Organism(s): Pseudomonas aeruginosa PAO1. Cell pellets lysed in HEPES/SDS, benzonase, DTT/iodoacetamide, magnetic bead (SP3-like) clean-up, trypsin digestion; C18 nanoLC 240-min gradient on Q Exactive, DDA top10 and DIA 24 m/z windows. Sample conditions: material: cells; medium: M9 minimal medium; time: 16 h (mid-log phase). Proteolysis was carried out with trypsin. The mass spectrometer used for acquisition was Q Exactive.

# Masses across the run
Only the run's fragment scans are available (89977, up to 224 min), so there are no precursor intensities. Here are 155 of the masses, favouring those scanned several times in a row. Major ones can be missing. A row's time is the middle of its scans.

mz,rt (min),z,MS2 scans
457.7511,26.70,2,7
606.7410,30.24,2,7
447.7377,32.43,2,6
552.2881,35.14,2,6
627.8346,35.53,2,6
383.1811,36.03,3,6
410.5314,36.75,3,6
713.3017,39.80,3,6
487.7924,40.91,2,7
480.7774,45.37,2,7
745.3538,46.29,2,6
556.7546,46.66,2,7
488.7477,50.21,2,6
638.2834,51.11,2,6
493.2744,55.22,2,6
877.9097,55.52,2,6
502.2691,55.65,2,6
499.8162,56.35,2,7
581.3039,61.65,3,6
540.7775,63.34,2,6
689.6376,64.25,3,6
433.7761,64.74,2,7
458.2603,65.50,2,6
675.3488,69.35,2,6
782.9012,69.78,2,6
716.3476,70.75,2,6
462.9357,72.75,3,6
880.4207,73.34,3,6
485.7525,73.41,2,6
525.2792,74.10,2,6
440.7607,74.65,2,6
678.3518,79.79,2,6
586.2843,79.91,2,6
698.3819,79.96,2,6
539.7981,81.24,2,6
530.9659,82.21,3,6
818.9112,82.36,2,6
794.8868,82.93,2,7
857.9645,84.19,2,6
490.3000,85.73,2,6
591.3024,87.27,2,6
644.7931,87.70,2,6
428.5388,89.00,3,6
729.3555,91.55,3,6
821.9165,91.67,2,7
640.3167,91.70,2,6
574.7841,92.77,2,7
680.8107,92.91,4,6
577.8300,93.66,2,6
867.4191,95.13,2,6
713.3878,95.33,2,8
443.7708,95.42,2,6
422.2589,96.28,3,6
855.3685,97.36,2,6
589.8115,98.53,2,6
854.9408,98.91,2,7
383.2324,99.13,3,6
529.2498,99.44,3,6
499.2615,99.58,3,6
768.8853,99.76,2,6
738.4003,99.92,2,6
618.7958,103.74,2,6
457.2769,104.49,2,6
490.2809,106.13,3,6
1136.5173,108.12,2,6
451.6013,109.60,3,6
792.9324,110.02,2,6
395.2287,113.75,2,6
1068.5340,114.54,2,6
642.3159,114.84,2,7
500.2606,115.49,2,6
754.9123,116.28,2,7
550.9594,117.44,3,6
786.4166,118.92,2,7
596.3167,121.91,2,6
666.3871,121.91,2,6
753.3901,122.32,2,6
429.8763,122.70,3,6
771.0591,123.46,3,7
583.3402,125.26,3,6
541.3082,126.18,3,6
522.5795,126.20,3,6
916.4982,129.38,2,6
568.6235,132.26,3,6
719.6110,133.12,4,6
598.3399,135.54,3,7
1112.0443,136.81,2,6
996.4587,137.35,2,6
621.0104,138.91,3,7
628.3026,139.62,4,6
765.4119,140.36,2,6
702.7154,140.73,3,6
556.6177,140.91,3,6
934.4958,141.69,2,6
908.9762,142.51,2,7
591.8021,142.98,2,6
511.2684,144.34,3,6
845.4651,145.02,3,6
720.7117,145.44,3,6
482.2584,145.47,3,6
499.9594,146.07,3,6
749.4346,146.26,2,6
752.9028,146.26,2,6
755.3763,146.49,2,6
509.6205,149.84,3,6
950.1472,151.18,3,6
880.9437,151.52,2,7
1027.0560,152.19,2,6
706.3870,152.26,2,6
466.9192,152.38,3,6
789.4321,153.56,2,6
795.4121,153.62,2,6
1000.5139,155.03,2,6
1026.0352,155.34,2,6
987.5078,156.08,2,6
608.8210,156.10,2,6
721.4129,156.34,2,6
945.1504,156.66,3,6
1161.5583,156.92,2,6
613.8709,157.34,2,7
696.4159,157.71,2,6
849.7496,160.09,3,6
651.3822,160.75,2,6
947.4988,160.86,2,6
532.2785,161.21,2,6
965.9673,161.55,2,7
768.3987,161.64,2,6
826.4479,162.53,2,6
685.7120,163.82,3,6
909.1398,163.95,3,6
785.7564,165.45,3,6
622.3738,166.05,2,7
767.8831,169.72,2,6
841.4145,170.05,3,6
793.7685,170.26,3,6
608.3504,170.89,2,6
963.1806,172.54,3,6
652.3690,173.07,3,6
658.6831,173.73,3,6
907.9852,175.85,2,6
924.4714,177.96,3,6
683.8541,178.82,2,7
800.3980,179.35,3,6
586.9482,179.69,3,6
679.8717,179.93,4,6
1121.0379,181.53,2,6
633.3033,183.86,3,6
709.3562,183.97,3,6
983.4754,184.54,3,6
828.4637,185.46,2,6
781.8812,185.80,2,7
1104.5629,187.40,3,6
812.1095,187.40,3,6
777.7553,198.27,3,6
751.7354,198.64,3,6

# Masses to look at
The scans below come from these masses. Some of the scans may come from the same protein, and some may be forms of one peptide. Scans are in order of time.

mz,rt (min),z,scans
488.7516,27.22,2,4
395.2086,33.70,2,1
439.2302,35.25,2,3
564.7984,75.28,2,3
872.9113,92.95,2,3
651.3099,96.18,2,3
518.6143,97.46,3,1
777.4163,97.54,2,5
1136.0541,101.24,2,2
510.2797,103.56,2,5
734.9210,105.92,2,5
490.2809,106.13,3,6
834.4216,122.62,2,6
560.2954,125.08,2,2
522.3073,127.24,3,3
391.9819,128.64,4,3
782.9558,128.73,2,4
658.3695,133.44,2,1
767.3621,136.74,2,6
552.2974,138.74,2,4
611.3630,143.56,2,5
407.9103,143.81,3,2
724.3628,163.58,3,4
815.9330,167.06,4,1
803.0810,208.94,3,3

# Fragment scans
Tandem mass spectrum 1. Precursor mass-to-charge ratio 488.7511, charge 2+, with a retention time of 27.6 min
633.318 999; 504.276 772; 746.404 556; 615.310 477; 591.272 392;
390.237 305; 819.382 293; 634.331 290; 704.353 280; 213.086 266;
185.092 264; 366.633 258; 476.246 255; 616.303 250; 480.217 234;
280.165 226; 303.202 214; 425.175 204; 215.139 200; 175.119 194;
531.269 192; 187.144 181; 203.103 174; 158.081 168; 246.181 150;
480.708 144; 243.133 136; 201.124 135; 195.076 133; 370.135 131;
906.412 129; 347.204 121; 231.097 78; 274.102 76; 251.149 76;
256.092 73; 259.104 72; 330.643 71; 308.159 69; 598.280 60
Matched peaks:
246.181	y2
303.202	y3
390.237	y4
504.276	y5
633.318	y6
746.404	y7
231.097	b2
615.310	y6-H2O
308.159	y6-H2O²⁺
213.086	b2-H2O
203.103	a2
187.144	int TL-CO
215.139	int TL
243.133	int LE
259.104	int NSG
Rank 1: ETLENSGVK, 99%
From: LPS-assembly lipoprotein LptE (lptE, Q9HX32)

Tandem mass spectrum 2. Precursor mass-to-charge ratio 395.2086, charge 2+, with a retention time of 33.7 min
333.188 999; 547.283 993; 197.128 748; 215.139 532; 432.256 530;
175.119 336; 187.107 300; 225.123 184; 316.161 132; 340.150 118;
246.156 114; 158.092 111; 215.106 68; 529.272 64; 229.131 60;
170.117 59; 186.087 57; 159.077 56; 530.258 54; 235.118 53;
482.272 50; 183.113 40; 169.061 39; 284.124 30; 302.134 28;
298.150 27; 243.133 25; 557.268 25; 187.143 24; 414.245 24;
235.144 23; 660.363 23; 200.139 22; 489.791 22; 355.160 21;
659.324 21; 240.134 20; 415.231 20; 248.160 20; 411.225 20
Matched peaks:
175.119	y1
246.156	y2
333.188	y3
432.256	y4
547.283	y5
660.363	y6
243.133	b2
158.092	y1-NH3
229.131	y2-NH3
316.161	y3-NH3
414.245	y4-H2O
415.231	y4-NH3
529.272	y5-H2O
530.258	y5-NH3
225.123	b2-H2O
340.150	b3-H2O
215.139	a2
159.077	int SA
187.107	int VS
284.124	int DVS-H2O
302.134	int DVS
Rank 1: EIDVSAR, 65%; ELDVSAR, 35%
From: LPS-assembly lipoprotein LptE (lptE, Q9HX32)

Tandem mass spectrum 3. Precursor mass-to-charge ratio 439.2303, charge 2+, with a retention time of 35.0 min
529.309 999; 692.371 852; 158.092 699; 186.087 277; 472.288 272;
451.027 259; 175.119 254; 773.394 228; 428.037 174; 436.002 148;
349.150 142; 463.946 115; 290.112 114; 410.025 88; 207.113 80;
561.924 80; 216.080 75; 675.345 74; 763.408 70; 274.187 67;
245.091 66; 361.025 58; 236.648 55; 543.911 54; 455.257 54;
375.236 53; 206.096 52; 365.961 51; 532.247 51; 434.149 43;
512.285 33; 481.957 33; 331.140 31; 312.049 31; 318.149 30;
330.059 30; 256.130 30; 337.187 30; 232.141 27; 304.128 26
Matched peaks:
175.119	y1
274.187	y2
375.236	y3
472.288	y4
236.648	y4²⁺
529.309	y5
692.371	y6
763.408	y7
186.087	b2
349.150	b3
455.257	y4-NH3
512.285	y5-NH3
675.345	y6-NH3
331.140	b3-H2O
158.092	a2
256.130	int GPT
Rank 1: NAYGPTVR, 99%
From: LPS-assembly lipoprotein LptE (lptE, Q9HX32)

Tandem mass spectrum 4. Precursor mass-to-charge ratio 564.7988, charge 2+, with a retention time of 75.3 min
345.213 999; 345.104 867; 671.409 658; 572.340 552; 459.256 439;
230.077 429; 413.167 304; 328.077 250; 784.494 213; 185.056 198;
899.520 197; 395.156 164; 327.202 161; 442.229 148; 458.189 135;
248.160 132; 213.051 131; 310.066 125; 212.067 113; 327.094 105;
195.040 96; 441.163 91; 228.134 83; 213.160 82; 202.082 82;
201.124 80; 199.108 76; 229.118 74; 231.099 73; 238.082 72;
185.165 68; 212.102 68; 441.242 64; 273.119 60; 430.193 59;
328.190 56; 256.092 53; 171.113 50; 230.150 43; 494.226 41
Matched peaks:
248.160	y2
345.213	y3
459.256	y4
572.340	y5
671.409	y6
784.494	y7
899.520	y8
230.077	b2
345.104	b3
458.189	b4
230.150	y2-H2O
327.202	y3-H2O
328.190	y3-NH3
441.242	y4-H2O
442.229	y4-NH3
212.067	b2-H2O
213.051	b2-NH3
327.094	b3-H2O
328.077	b3-NH3
441.163	b4-NH3
202.082	a2
430.193	a4
171.113	int PT-CO
185.165	int LV-CO
199.108	int PT
201.124	int DL-CO
212.102	int NP
213.160	int LV
228.134	int IN
229.118	int DL
Rank 1: DNDLVINPTK, 99%
From: Large ribosomal subunit assembly factor BipA (typA, Q9HU67)

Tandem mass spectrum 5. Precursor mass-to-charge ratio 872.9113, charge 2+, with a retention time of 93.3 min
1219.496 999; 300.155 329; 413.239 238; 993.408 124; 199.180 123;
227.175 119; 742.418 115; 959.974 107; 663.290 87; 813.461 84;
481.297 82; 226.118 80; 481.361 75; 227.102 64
Matched peaks:
663.290	y5
993.408	y9
1219.496	y11
227.175	b2
413.239	b4
199.180	a2
227.102	int PE
300.155	int LAD
Rank 1: LLADLPEGSADQC[Carbamidomethyl]AER, 90%
From: hydroxymethylpyrimidine kinase (thiD, Q9HX41)

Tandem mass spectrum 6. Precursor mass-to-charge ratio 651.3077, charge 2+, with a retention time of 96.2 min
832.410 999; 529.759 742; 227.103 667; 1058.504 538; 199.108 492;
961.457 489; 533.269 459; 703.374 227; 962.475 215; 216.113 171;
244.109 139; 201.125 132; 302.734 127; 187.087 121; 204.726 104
Matched peaks:
533.269	y5
703.374	y7
832.410	y8
961.457	y9
1058.504	y10
529.759	y10²⁺
244.109	b2
216.113	a2
199.108	int PE-CO
227.103	int PE
Rank 1: GWPEEGIEAGTR, 90%
From: Rubredoxin-1 (rubA1, Q9HTK7)

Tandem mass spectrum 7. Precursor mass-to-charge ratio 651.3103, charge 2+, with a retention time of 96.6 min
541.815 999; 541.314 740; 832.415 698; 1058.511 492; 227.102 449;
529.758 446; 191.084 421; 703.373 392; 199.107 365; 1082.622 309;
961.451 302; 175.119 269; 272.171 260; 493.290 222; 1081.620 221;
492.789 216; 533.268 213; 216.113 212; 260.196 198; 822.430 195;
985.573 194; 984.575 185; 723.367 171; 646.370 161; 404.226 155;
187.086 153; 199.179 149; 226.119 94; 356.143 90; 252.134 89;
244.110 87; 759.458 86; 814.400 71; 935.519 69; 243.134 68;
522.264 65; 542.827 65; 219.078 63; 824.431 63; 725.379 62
The same precursor as scan 6 and at about the same time. Shared peaks include scan 6's b2, y5, y7, y8, y9, y10 and y10²⁺.
Matched peaks:
175.119	y1
404.226	y4
533.268	y5
703.373	y7
832.415	y8
961.451	y9
1058.511	y10
529.758	y10²⁺
244.110	b2
814.400	y8-H2O
216.113	a2
356.143	int PEE
Rank 1: GWPEEGIEAGTR, 99%
From: Rubredoxin-1 (rubA1, Q9HTK7)

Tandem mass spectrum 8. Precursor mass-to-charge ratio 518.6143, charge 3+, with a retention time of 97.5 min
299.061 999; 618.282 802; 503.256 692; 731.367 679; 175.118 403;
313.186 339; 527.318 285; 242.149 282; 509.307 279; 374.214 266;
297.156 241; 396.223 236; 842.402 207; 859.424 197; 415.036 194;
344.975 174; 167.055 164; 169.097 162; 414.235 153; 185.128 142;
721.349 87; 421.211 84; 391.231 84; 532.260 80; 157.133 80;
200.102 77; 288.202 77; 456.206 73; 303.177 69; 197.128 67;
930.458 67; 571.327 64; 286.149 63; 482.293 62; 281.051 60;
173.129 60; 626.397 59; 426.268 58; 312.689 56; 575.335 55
Matched peaks:
175.118	y1
303.177	y2
374.214	y3
503.256	y4
618.282	y5
731.367	y6
859.424	y7
930.458	y8
242.149	b2
313.186	b3
426.268	b4
527.318	b5
286.149	y2-NH3
842.402	y7-NH3
421.211	y7-H2O²⁺
509.307	b5-H2O
157.133	int AL-CO
169.097	int PA
185.128	int AL
200.102	int QA
297.156	int PAQ
414.235	int QALT
Rank 1: LQALTPAQLDEAQR, 99%
From: LPS-assembly lipoprotein LptE (lptE, Q9HX32)

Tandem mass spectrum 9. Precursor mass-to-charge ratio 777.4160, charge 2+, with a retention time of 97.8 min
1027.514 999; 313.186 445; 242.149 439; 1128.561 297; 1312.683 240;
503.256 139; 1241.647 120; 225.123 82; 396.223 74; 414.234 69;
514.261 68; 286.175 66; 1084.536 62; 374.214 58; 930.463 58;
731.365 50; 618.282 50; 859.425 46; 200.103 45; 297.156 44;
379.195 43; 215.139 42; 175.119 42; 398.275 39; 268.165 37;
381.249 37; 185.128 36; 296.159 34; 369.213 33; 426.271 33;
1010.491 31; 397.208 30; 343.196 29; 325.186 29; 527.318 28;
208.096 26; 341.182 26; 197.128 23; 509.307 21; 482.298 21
The same neutral mass as scan 8, in a different charge state and at about the same time. Shared peaks include scan 8's b5, y1, y3, y4, y5, y6, y7 and y8.
Matched peaks:
175.119	y1
374.214	y3
503.256	y4
618.282	y5
731.365	y6
859.425	y7
930.463	y8
1027.514	y9
514.261	y9²⁺
1128.561	y10
1241.647	y11
1312.683	y12
242.149	b2
313.186	b3
426.271	b4
527.318	b5
1010.491	y9-NH3
225.123	b2-NH3
296.159	b3-NH3
509.307	b5-H2O
398.275	a4
185.128	int AL
197.128	int LT-H2O
200.103	int QA
215.139	int LT
268.165	int ALT-H2O
286.175	int ALT
297.156	int PAQ
414.234	int QALT
Rank 1: LQALTPAQLDEAQR, 99%
From: LPS-assembly lipoprotein LptE (lptE, Q9HX32)

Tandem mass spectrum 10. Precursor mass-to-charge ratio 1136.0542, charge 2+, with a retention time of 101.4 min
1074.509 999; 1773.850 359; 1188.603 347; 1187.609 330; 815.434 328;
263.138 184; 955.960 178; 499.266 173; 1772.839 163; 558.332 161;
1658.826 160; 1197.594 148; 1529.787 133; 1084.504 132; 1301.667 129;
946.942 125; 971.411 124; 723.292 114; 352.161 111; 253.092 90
Matched peaks:
558.332	y5
815.434	y7
1074.509	y10
1187.609	y11
1772.839	y16
263.138	b2
499.266	b4
971.411	b8
1084.504	b9
1197.594	b10
946.942	y17-NH3²⁺
253.092	int HD
352.161	int VHD
1188.603	y11 iso1
Rank 1: VYVHDENNLIGSDQEAAQLR, 90%
From: LPS-assembly lipoprotein LptE (lptE, Q9HX32)

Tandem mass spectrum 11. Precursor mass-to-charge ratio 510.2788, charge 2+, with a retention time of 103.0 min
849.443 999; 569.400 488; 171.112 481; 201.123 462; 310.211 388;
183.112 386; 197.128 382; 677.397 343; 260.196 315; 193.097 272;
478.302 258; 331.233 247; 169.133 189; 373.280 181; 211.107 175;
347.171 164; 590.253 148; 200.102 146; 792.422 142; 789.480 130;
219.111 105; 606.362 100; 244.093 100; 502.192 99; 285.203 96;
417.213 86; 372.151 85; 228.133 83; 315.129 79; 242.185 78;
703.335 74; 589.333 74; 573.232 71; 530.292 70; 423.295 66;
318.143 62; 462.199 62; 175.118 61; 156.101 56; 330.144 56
Matched peaks:
260.196	y2
331.233	y3
478.302	y4
606.362	y5
677.397	y6
792.422	y7
849.443	y8
171.112	b2
228.133	b3
242.185	y2-H2O
589.333	y5-NH3
244.093	int GDA
315.129	int DAQ
347.171	int AQF
372.151	int GDAQ
462.199	int DAQF
Rank 1: GLGDAQFALK, 99%
From: LPS-assembly lipoprotein LptE (lptE, Q9HX32)

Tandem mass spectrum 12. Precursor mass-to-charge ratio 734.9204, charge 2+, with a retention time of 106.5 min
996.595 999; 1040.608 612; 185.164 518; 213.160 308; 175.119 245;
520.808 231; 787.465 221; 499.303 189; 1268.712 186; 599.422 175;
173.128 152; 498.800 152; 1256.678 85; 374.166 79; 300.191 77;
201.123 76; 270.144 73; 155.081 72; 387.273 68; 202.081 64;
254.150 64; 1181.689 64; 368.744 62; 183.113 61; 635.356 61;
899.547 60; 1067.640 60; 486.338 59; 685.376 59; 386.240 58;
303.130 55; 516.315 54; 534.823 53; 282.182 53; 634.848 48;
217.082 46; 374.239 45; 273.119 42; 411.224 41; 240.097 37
Matched peaks:
175.119	y1
387.273	y3
486.338	y4
599.422	y5
368.744	y6²⁺
899.547	y7
996.595	y8
498.800	y8²⁺
1067.640	y9
1181.689	y10
1268.712	y11
634.848	y11²⁺
685.376	y12²⁺
201.123	b2
183.113	b2-H2O
270.144	b3-H2O
173.128	a2
202.081	int SN
273.119	int SNA
303.130	int TSN
374.166	int TSNA
499.303	y8²⁺ iso1
Rank 1: VTSNAPYHLVLVR, 99%
From: LPS-assembly lipoprotein LptE (lptE, Q9HX32)
Further peaks fit a co-eluting peptide: LVSEPGVGTIAAGVAK/2 at m/z 734.92, with b2 213.160, b3 300.191, y4 374.239, y6 516.315, y9 787.465, y12 1040.608, y14 1256.678

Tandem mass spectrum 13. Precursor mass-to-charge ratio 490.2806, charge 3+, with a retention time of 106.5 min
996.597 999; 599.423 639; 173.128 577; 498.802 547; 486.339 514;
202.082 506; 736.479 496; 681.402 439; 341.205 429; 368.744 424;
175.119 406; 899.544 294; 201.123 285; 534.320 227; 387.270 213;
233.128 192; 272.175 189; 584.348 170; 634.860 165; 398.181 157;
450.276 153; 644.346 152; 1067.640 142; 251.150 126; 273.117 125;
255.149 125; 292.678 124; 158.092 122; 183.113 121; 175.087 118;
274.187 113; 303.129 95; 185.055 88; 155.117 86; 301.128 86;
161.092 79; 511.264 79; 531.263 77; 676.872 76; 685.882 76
Same neutral mass as scan 12, in a different charge state and at about the same time. Shared peaks include that scan's y4, y5, y6²⁺, y7, y8, y8²⁺, y9 and y11²⁺.
Matched peaks:
175.119	y1
274.187	y2
387.270	y3
486.339	y4
599.423	y5
736.479	y6
368.744	y6²⁺
899.544	y7
450.276	y7²⁺
996.597	y8
498.802	y8²⁺
1067.640	y9
534.320	y9²⁺
634.860	y11²⁺
201.123	b2
158.092	y1-NH3
676.872	y12-NH3²⁺
183.113	b2-H2O
173.128	a2
202.082	int SN
251.150	int HL
273.117	int SNA
301.128	int YH
303.129	int TSN
398.181	int PYH
511.264	int PYHL
Rank 1: VTSNAPYHLVLVR, 99%
From: LPS-assembly lipoprotein LptE (lptE, Q9HX32)

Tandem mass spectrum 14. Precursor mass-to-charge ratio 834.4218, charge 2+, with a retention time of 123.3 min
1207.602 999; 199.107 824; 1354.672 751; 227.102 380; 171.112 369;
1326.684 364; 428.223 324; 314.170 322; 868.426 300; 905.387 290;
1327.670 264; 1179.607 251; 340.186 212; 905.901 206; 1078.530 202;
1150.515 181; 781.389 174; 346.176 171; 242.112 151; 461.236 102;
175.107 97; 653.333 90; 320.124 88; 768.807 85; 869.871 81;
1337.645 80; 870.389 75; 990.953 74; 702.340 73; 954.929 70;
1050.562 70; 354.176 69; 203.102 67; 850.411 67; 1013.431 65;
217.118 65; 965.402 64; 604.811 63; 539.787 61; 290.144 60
Matched peaks:
217.118	y2
314.170	y3
461.236	y4
428.223	b4
653.333	b6
781.389	b7
868.426	b8
539.787	b10²⁺
1207.602	b11
1354.672	b12
199.107	y2-H2O
850.411	b8-H2O
1337.645	b12-NH3
1179.607	a11
1326.684	a12
227.102	int EP
340.186	int PIE
346.176	int FPT
354.176	int PQQ
Rank 1: RAAEPQQSPIEFPTP, 99%
From: LPS-assembly lipoprotein LptE (lptE, Q9HX32)

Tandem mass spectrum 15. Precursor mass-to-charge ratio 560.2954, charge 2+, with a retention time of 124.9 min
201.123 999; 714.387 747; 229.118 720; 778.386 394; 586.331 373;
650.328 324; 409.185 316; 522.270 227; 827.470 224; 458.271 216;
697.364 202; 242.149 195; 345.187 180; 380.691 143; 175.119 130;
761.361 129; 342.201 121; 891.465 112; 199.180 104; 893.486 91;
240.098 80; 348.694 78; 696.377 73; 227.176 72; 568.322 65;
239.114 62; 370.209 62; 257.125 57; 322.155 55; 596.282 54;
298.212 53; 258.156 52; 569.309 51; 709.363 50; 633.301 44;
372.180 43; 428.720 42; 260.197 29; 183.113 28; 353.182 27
Matched peaks:
175.119	y1
322.155	y2
409.185	y3
522.270	y4
650.328	y5
778.386	y6
891.465	y7
229.118	b2
342.201	b3
258.156	y2-CH4SO
345.187	y3-CH4SO
458.271	y4-CH4SO
586.331	y5-CH4SO
633.301	y5-NH3
714.387	y6-CH4SO
761.361	y6-NH3
380.691	y6-H2O²⁺
827.470	y7-CH4SO
201.123	a2
199.180	int LI-CO
227.176	int LI
242.149	int IQ
257.125	int QQ
370.209	int IQQ
Rank 1: DLIQQLSM[Oxidation]R, 99%
From: LPS-assembly lipoprotein LptE (lptE, Q9HX32)

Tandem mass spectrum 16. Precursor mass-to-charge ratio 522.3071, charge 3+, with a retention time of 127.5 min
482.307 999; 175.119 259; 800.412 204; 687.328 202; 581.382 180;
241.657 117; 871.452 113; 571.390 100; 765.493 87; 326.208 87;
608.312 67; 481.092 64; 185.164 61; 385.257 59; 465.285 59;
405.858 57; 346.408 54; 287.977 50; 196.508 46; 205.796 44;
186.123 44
Matched peaks:
175.119	y1
385.257	y3
482.307	y4
241.657	y4²⁺
581.382	y5
765.493	y7
687.328	b7
800.412	b8
871.452	b9
465.285	y4-NH3
186.123	int GK
Rank 1: ASGKDEVIALVPPIR, 99%
From: Large ribosomal subunit assembly factor BipA (typA, Q9HU67)

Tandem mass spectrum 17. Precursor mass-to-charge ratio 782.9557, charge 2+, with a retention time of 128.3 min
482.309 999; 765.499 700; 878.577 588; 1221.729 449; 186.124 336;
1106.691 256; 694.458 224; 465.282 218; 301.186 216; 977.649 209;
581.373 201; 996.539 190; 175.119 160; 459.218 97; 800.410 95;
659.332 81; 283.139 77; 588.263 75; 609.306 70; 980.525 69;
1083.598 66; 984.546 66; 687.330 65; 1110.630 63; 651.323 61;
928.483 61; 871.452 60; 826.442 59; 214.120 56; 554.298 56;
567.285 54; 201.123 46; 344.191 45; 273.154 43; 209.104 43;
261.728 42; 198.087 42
Same neutral mass as scan 16, at another charge. The peaks in common include scan 16's b7, b8, b9, y1, y4, y5 and y7.
Matched peaks:
175.119	y1
482.309	y4
581.373	y5
694.458	y6
765.499	y7
878.577	y8
977.649	y9
1106.691	y10
1221.729	y11
344.191	b4
459.218	b5
588.263	b6
687.330	b7
800.410	b8
871.452	b9
984.546	b10
1083.598	b11
465.282	y4-NH3
198.087	b3-H2O
659.332	a7
186.124	int GK
273.154	int SGK
Rank 1: ASGKDEVIALVPPIR, 99%
From: Large ribosomal subunit assembly factor BipA (typA, Q9HU67)

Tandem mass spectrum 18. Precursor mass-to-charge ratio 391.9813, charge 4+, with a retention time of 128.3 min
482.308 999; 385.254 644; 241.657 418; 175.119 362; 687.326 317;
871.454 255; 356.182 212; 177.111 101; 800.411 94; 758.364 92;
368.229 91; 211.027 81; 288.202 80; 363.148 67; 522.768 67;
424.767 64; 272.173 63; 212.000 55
The same neutral mass as scan 17, in a different charge state and at about the same time. The peaks in common include scan 17's b7, b8, b9, y1 and y4.
Matched peaks:
175.119	y1
288.202	y2
385.254	y3
482.308	y4
241.657	y4²⁺
687.326	b7
800.411	b8
871.454	b9
368.229	y3-NH3
Rank 1: ASGKDEVIALVPPIR, 99%
From: Large ribosomal subunit assembly factor BipA (typA, Q9HU67)

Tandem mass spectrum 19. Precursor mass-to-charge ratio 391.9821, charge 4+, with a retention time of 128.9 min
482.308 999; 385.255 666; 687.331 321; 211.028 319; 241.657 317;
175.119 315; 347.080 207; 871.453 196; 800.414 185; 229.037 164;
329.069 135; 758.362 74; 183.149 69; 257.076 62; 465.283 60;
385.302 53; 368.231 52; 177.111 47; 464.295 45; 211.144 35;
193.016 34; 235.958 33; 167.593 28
Same neutral mass as scan 16, in a different charge state. The peaks in common include scan 16's b7, b8, b9, y1, y3, y4 and y4²⁺.
Matched peaks:
175.119	y1
385.255	y3
482.308	y4
241.657	y4²⁺
687.331	b7
800.414	b8
871.453	b9
368.231	y3-NH3
464.295	y4-H2O
465.283	y4-NH3
183.149	int PI-CO
211.144	int PI
Rank 1: ASGKDEVIALVPPIR, 90%
From: Large ribosomal subunit assembly factor BipA (typA, Q9HU67)

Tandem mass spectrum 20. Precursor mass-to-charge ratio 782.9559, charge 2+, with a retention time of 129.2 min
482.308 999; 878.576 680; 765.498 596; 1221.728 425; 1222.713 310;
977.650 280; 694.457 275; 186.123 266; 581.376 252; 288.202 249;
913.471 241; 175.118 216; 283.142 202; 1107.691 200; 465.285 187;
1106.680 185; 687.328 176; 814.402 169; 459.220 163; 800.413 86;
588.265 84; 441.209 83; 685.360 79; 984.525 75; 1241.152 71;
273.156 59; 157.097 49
The same precursor as scan 17. Shared peaks include scan 17's y4, y5, y6, y7, y8, y9, y10 and y11.
Matched peaks:
175.118	y1
288.202	y2
482.308	y4
581.376	y5
694.457	y6
765.498	y7
878.576	y8
977.650	y9
1106.680	y10
1221.728	y11
459.220	b5
588.265	b6
687.328	b7
800.413	b8
984.525	b10
465.285	y4-NH3
441.209	b5-H2O
186.123	int GK
273.156	int SGK
1107.691	y10 iso1
Rank 1: ASGKDEVIALVPPIR, 99%
From: Large ribosomal subunit assembly factor BipA (typA, Q9HU67)

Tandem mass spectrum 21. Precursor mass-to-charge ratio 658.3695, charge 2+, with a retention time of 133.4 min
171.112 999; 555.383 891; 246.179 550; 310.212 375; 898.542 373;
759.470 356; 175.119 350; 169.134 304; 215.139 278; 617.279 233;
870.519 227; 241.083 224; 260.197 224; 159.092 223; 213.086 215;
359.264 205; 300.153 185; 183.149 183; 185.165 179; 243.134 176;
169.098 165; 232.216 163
Matched peaks:
246.179	y2
359.264	y3
555.383	y5
759.470	y7
171.112	b2
300.153	b3
215.139	int LE-CO
243.134	int LE
310.212	int PVL
Rank 1: GLEEQGFPVLVK, 90%
From: YcaO domain-containing protein (ALP65_02249, A0A3M5DXW3)

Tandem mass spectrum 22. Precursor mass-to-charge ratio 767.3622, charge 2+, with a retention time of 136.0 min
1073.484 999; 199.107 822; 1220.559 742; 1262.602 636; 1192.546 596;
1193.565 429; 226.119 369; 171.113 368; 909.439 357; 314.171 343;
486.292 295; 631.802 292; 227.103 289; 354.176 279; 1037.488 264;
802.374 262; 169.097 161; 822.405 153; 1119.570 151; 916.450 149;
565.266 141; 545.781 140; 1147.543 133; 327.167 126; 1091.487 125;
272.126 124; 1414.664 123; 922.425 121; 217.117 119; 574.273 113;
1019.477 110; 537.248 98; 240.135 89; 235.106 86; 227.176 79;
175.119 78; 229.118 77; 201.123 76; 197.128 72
Against scan 14, the neutral mass is about 134.12 Da lighter. Shared peaks include that scan's y2 and y3. Shifted by that mass: that scan's b11 to 1073.484 (b10 here), b12 to 1220.559 (b11 here).
Matched peaks:
217.117	y2
314.171	y3
822.405	y7
909.439	y8
1037.488	y9
1262.602	y11
272.126	b3
1073.484	b10
1220.559	b11
199.107	y2-H2O
1019.477	y9-H2O
1147.543	y10-H2O
226.119	int PQ
227.103	int EP
354.176	int PQQ
Rank 1: AAEPQQSPIEFPTP, carrying a sodium ion in place of a proton (+21.982 Da) at an undetermined site, 90%
From: LPS-assembly lipoprotein LptE (lptE, Q9HX32)

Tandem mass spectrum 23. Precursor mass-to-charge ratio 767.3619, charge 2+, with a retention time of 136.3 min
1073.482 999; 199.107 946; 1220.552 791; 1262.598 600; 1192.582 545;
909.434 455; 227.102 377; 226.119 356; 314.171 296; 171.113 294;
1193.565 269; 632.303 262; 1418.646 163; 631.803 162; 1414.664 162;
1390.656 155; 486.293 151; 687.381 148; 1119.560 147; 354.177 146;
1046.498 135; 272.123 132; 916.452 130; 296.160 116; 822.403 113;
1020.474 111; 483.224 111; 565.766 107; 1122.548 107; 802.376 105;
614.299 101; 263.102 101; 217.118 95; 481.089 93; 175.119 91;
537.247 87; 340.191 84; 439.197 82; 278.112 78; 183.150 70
Same precursor as scan 22 and at about the same time. The peaks in common include that scan's b3, b10, b11, y2, y3, y7, y8 and y11.
Matched peaks:
217.118	y2
314.171	y3
822.403	y7
909.434	y8
1262.598	y11
272.123	b3
1073.482	b10
1220.552	b11
1418.646	b13
199.107	y2-H2O
296.160	y3-H2O
1020.474	y9-NH3
1390.656	a13
226.119	int PQ
227.102	int EP
354.177	int PQQ
Rank 1: AAEPQQSPIEFPTP with a sodium ion in place of a proton (+21.982 Da); the site is not settled, 90%
From: LPS-assembly lipoprotein LptE (lptE, Q9HX32)

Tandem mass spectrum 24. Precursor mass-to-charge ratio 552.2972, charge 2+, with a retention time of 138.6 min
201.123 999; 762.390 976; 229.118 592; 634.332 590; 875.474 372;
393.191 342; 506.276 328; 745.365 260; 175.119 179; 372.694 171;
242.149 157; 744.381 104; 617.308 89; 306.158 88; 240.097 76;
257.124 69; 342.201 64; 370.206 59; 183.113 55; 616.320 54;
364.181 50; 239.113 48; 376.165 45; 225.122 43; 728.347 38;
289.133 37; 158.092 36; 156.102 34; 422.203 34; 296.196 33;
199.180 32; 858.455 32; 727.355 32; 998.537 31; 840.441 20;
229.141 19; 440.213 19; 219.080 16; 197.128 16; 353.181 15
Compared with scan 15, this peptide measures about 16.00 Da lighter. Recurring here: that scan's b2, b3 and y1. Shifted by that mass: scan 15's y2 to 306.158, y3 to 393.191, y4 to 506.276, y5 to 634.332, y6 to 762.390.
Matched peaks:
175.119	y1
306.158	y2
393.191	y3
506.276	y4
634.332	y5
762.390	y6
875.474	y7
229.118	b2
342.201	b3
158.092	y1-NH3
289.133	y2-NH3
376.165	y3-NH3
616.320	y5-H2O
617.308	y5-NH3
744.381	y6-H2O
745.365	y6-NH3
372.694	y6-H2O²⁺
858.455	y7-NH3
201.123	a2
219.080	int SM
242.149	int IQ
257.124	int QQ
370.206	int IQQ
Rank 1: DLIQQLSMR, 99%
From: LPS-assembly lipoprotein LptE (lptE, Q9HX32)

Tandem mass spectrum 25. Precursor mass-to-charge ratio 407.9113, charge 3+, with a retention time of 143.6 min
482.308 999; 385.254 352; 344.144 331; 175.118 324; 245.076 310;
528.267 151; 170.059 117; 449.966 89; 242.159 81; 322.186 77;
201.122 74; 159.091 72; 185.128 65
Against scan 18, the neutral mass is about 343.18 Da lighter. The peaks in common include that scan's y1, y3 and y4. Moved by the same mass: scan 18's b7 to 344.144 (b3 here), b9 to 528.267 (b5 here).
Matched peaks:
175.118	y1
385.254	y3
482.308	y4
245.076	b2
344.144	b3
528.267	b5
185.128	int IA
Rank 1: DEVIALVPPIR, 99%
From: Large ribosomal subunit assembly factor BipA (typA, Q9HU67)

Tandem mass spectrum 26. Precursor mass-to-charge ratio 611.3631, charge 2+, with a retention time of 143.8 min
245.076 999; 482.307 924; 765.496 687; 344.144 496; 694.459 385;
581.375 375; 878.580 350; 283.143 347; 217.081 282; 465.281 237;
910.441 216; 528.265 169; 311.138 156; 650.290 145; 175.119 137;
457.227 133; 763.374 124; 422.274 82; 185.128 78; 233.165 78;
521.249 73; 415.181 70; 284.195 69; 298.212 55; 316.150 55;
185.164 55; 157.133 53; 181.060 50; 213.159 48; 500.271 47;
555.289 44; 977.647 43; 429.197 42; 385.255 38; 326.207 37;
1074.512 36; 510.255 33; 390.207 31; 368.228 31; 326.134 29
Same neutral mass as scan 25, in a different charge state and at about the same time. Recurring here: scan 25's b2, b3, b5, y1, y3 and y4.
Matched peaks:
175.119	y1
385.255	y3
482.307	y4
581.375	y5
694.459	y6
765.496	y7
878.580	y8
977.647	y9
245.076	b2
344.144	b3
457.227	b4
528.265	b5
368.228	y3-NH3
465.281	y4-NH3
326.134	b3-H2O
510.255	b5-H2O
217.081	a2
316.150	a3
500.271	a5
157.133	int IA-CO
185.128	int IA
185.164	int VI-CO
213.159	int VI
284.195	int VIA
298.212	int IAL
Rank 1: DEVIALVPPIR, 99%
From: Large ribosomal subunit assembly factor BipA (typA, Q9HU67)
Further peaks fit a co-eluting peptide: FYFIEMNTR/2 at m/z 610.79, with b2 311.138, y3 390.207, y4 521.249, y5 650.290, y6 763.374, y7 910.441

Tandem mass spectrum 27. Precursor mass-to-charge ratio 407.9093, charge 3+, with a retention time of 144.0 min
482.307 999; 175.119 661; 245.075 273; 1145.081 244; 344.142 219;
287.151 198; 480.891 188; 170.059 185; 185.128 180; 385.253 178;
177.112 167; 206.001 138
Same neutral mass as scan 26, at another charge and at about the same time. Recurring here: that scan's b2, b3, y1, y3 and y4.
Matched peaks:
175.119	y1
385.253	y3
482.307	y4
245.075	b2
344.142	b3
185.128	int IA
Rank 1: DEVIALVPPIR, 90%
From: Large ribosomal subunit assembly factor BipA (typA, Q9HU67)

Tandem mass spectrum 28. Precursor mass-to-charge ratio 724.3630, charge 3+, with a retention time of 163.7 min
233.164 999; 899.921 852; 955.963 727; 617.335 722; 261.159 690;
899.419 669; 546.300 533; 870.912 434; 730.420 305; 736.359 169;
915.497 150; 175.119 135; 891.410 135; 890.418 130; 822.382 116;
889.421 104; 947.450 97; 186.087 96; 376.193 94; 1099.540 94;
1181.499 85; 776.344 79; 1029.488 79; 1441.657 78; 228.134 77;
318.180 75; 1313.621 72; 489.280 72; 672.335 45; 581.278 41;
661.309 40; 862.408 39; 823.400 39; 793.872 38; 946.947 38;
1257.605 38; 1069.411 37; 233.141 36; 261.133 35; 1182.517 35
Matched peaks:
175.119	y1
376.193	y3
489.280	y4
546.300	y5
617.335	y6
730.420	y7
915.497	y9
736.359	y13²⁺
793.872	y14²⁺
822.382	y15²⁺
870.912	y16²⁺
899.419	y17²⁺
955.963	y18²⁺
1029.488	y19²⁺
261.159	b2
1441.657	b13
890.418	y17-H2O²⁺
947.450	y18-NH3²⁺
233.164	a2
186.087	int GQ
228.134	int IN
318.180	int FLG
899.921	y17²⁺ iso1
Rank 1: LFLGPGDEIYEGQLAGINSR and a sodium ion in place of a proton (+21.982 Da), position not fixed by the fragments, 90%
From: Large ribosomal subunit assembly factor BipA (typA, Q9HU67)

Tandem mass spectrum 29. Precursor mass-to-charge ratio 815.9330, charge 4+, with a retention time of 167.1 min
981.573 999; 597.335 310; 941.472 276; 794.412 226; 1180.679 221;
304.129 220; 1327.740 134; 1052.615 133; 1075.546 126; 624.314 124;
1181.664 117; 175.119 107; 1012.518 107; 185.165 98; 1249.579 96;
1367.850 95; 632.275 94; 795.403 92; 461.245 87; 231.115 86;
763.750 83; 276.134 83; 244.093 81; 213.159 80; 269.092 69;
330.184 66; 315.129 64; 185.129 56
Matched peaks: none
Rank 1: none found

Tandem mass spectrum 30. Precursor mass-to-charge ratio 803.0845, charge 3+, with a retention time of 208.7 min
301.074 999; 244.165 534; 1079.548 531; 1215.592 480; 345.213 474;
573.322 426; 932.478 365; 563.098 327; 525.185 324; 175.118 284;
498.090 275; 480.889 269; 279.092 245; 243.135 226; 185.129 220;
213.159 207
Matched peaks:
244.165	y2
345.213	y3
573.322	y5
1215.592	y11
932.478	b8
1079.548	b9
185.129	int AL
213.159	int LV
243.135	int LE
Rank 1: FTLEQALEFIADDELVEVTPK, 90%
From: Large ribosomal subunit assembly factor BipA (typA, Q9HU67)

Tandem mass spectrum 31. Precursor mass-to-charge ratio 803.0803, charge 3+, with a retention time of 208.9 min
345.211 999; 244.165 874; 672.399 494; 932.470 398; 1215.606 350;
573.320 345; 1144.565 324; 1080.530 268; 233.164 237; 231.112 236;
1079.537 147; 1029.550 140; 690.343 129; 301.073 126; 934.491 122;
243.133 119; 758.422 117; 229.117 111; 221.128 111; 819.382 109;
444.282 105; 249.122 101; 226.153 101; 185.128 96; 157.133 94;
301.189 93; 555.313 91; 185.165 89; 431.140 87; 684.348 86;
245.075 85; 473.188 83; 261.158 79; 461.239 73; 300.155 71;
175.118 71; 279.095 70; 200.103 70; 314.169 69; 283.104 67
Same precursor as scan 30 and at about the same time. Shared peaks include that scan's b8, b9, y2, y3, y5 and y11.
Matched peaks:
244.165	y2
345.211	y3
444.282	y4
573.320	y5
1029.550	y9
1144.565	y10
1215.606	y11
249.122	b2
690.343	b6
932.470	b8
1079.537	b9
226.153	y2-H2O
555.313	y5-H2O
231.112	b2-H2O
221.128	a2
157.133	int AL-CO
185.128	int AL
200.103	int QA
229.117	int VE
233.164	int FI-CO
243.133	int LE
245.075	int DE
261.158	int FI
300.155	int IAD
314.169	int ALE
431.140	int ADDE
461.239	int ALEF
473.188	int DDEL
Rank 1: FTLEQALEFIADDELVEVTPK, 99%
From: Large ribosomal subunit assembly factor BipA (typA, Q9HU67)

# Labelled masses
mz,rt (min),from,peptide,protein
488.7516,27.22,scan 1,ETLENSGVK,lptE
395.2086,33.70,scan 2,EIDVSAR (I or L uncertain),lptE
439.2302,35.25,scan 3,NAYGPTVR,lptE
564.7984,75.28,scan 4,DNDLVINPTK,typA
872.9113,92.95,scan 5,LLADLPEGSADQC[Carbamidomethyl]AER,thiD
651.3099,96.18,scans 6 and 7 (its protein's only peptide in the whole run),GWPEEGIEAGTR,rubA1 (rests on one peptide)
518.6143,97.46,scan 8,LQALTPAQLDEAQR,lptE
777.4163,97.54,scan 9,LQALTPAQLDEAQR,lptE
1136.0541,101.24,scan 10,VYVHDENNLIGSDQEAAQLR,lptE
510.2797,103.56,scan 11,GLGDAQFALK,lptE
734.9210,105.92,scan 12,VTSNAPYHLVLVR,lptE
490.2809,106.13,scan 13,VTSNAPYHLVLVR,lptE
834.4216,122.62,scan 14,RAAEPQQSPIEFPTP,lptE
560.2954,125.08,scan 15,DLIQQLSM[Oxidation]R,lptE
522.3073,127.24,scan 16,ASGKDEVIALVPPIR,typA
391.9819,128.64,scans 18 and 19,ASGKDEVIALVPPIR,typA
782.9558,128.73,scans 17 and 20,ASGKDEVIALVPPIR,typA
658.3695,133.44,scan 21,GLEEQGFPVLVK,YcaO domain-containing protein (A0A3M5DXW3)
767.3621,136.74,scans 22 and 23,"AAEPQQSPIEFPTP and a sodium ion in place of a proton (+21.982 Da), position not fixed by the fragments",lptE
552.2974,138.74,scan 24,DLIQQLSMR,lptE
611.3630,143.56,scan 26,DEVIALVPPIR,typA
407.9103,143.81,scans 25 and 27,DEVIALVPPIR,typA
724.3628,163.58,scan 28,"LFLGPGDEIYEGQLAGINSR plus a sodium ion in place of a proton (+21.982 Da), site not determined",typA
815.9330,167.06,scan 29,not assigned,-
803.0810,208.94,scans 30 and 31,FTLEQALEFIADDELVEVTPK,typA

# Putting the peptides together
- Scans 1, 2, 3, 8, 9, 10, 11, 12, 13, 14, 15, 22, 23 and 24: 10 peptides of LPS-assembly lipoprotein LptE (lptE, Q9HX32). These scans cover residues 26-50, 54-75, 122-141, 147-169 and 193-207 of its 207 residues.
- Scans 4, 16, 17, 18, 19, 20, 25, 26, 27, 28, 30 and 31: 5 peptides of Large ribosomal subunit assembly factor BipA (typA, Q9HU67). These scans cover residues 510-539 and 548-583 of its 605 residues.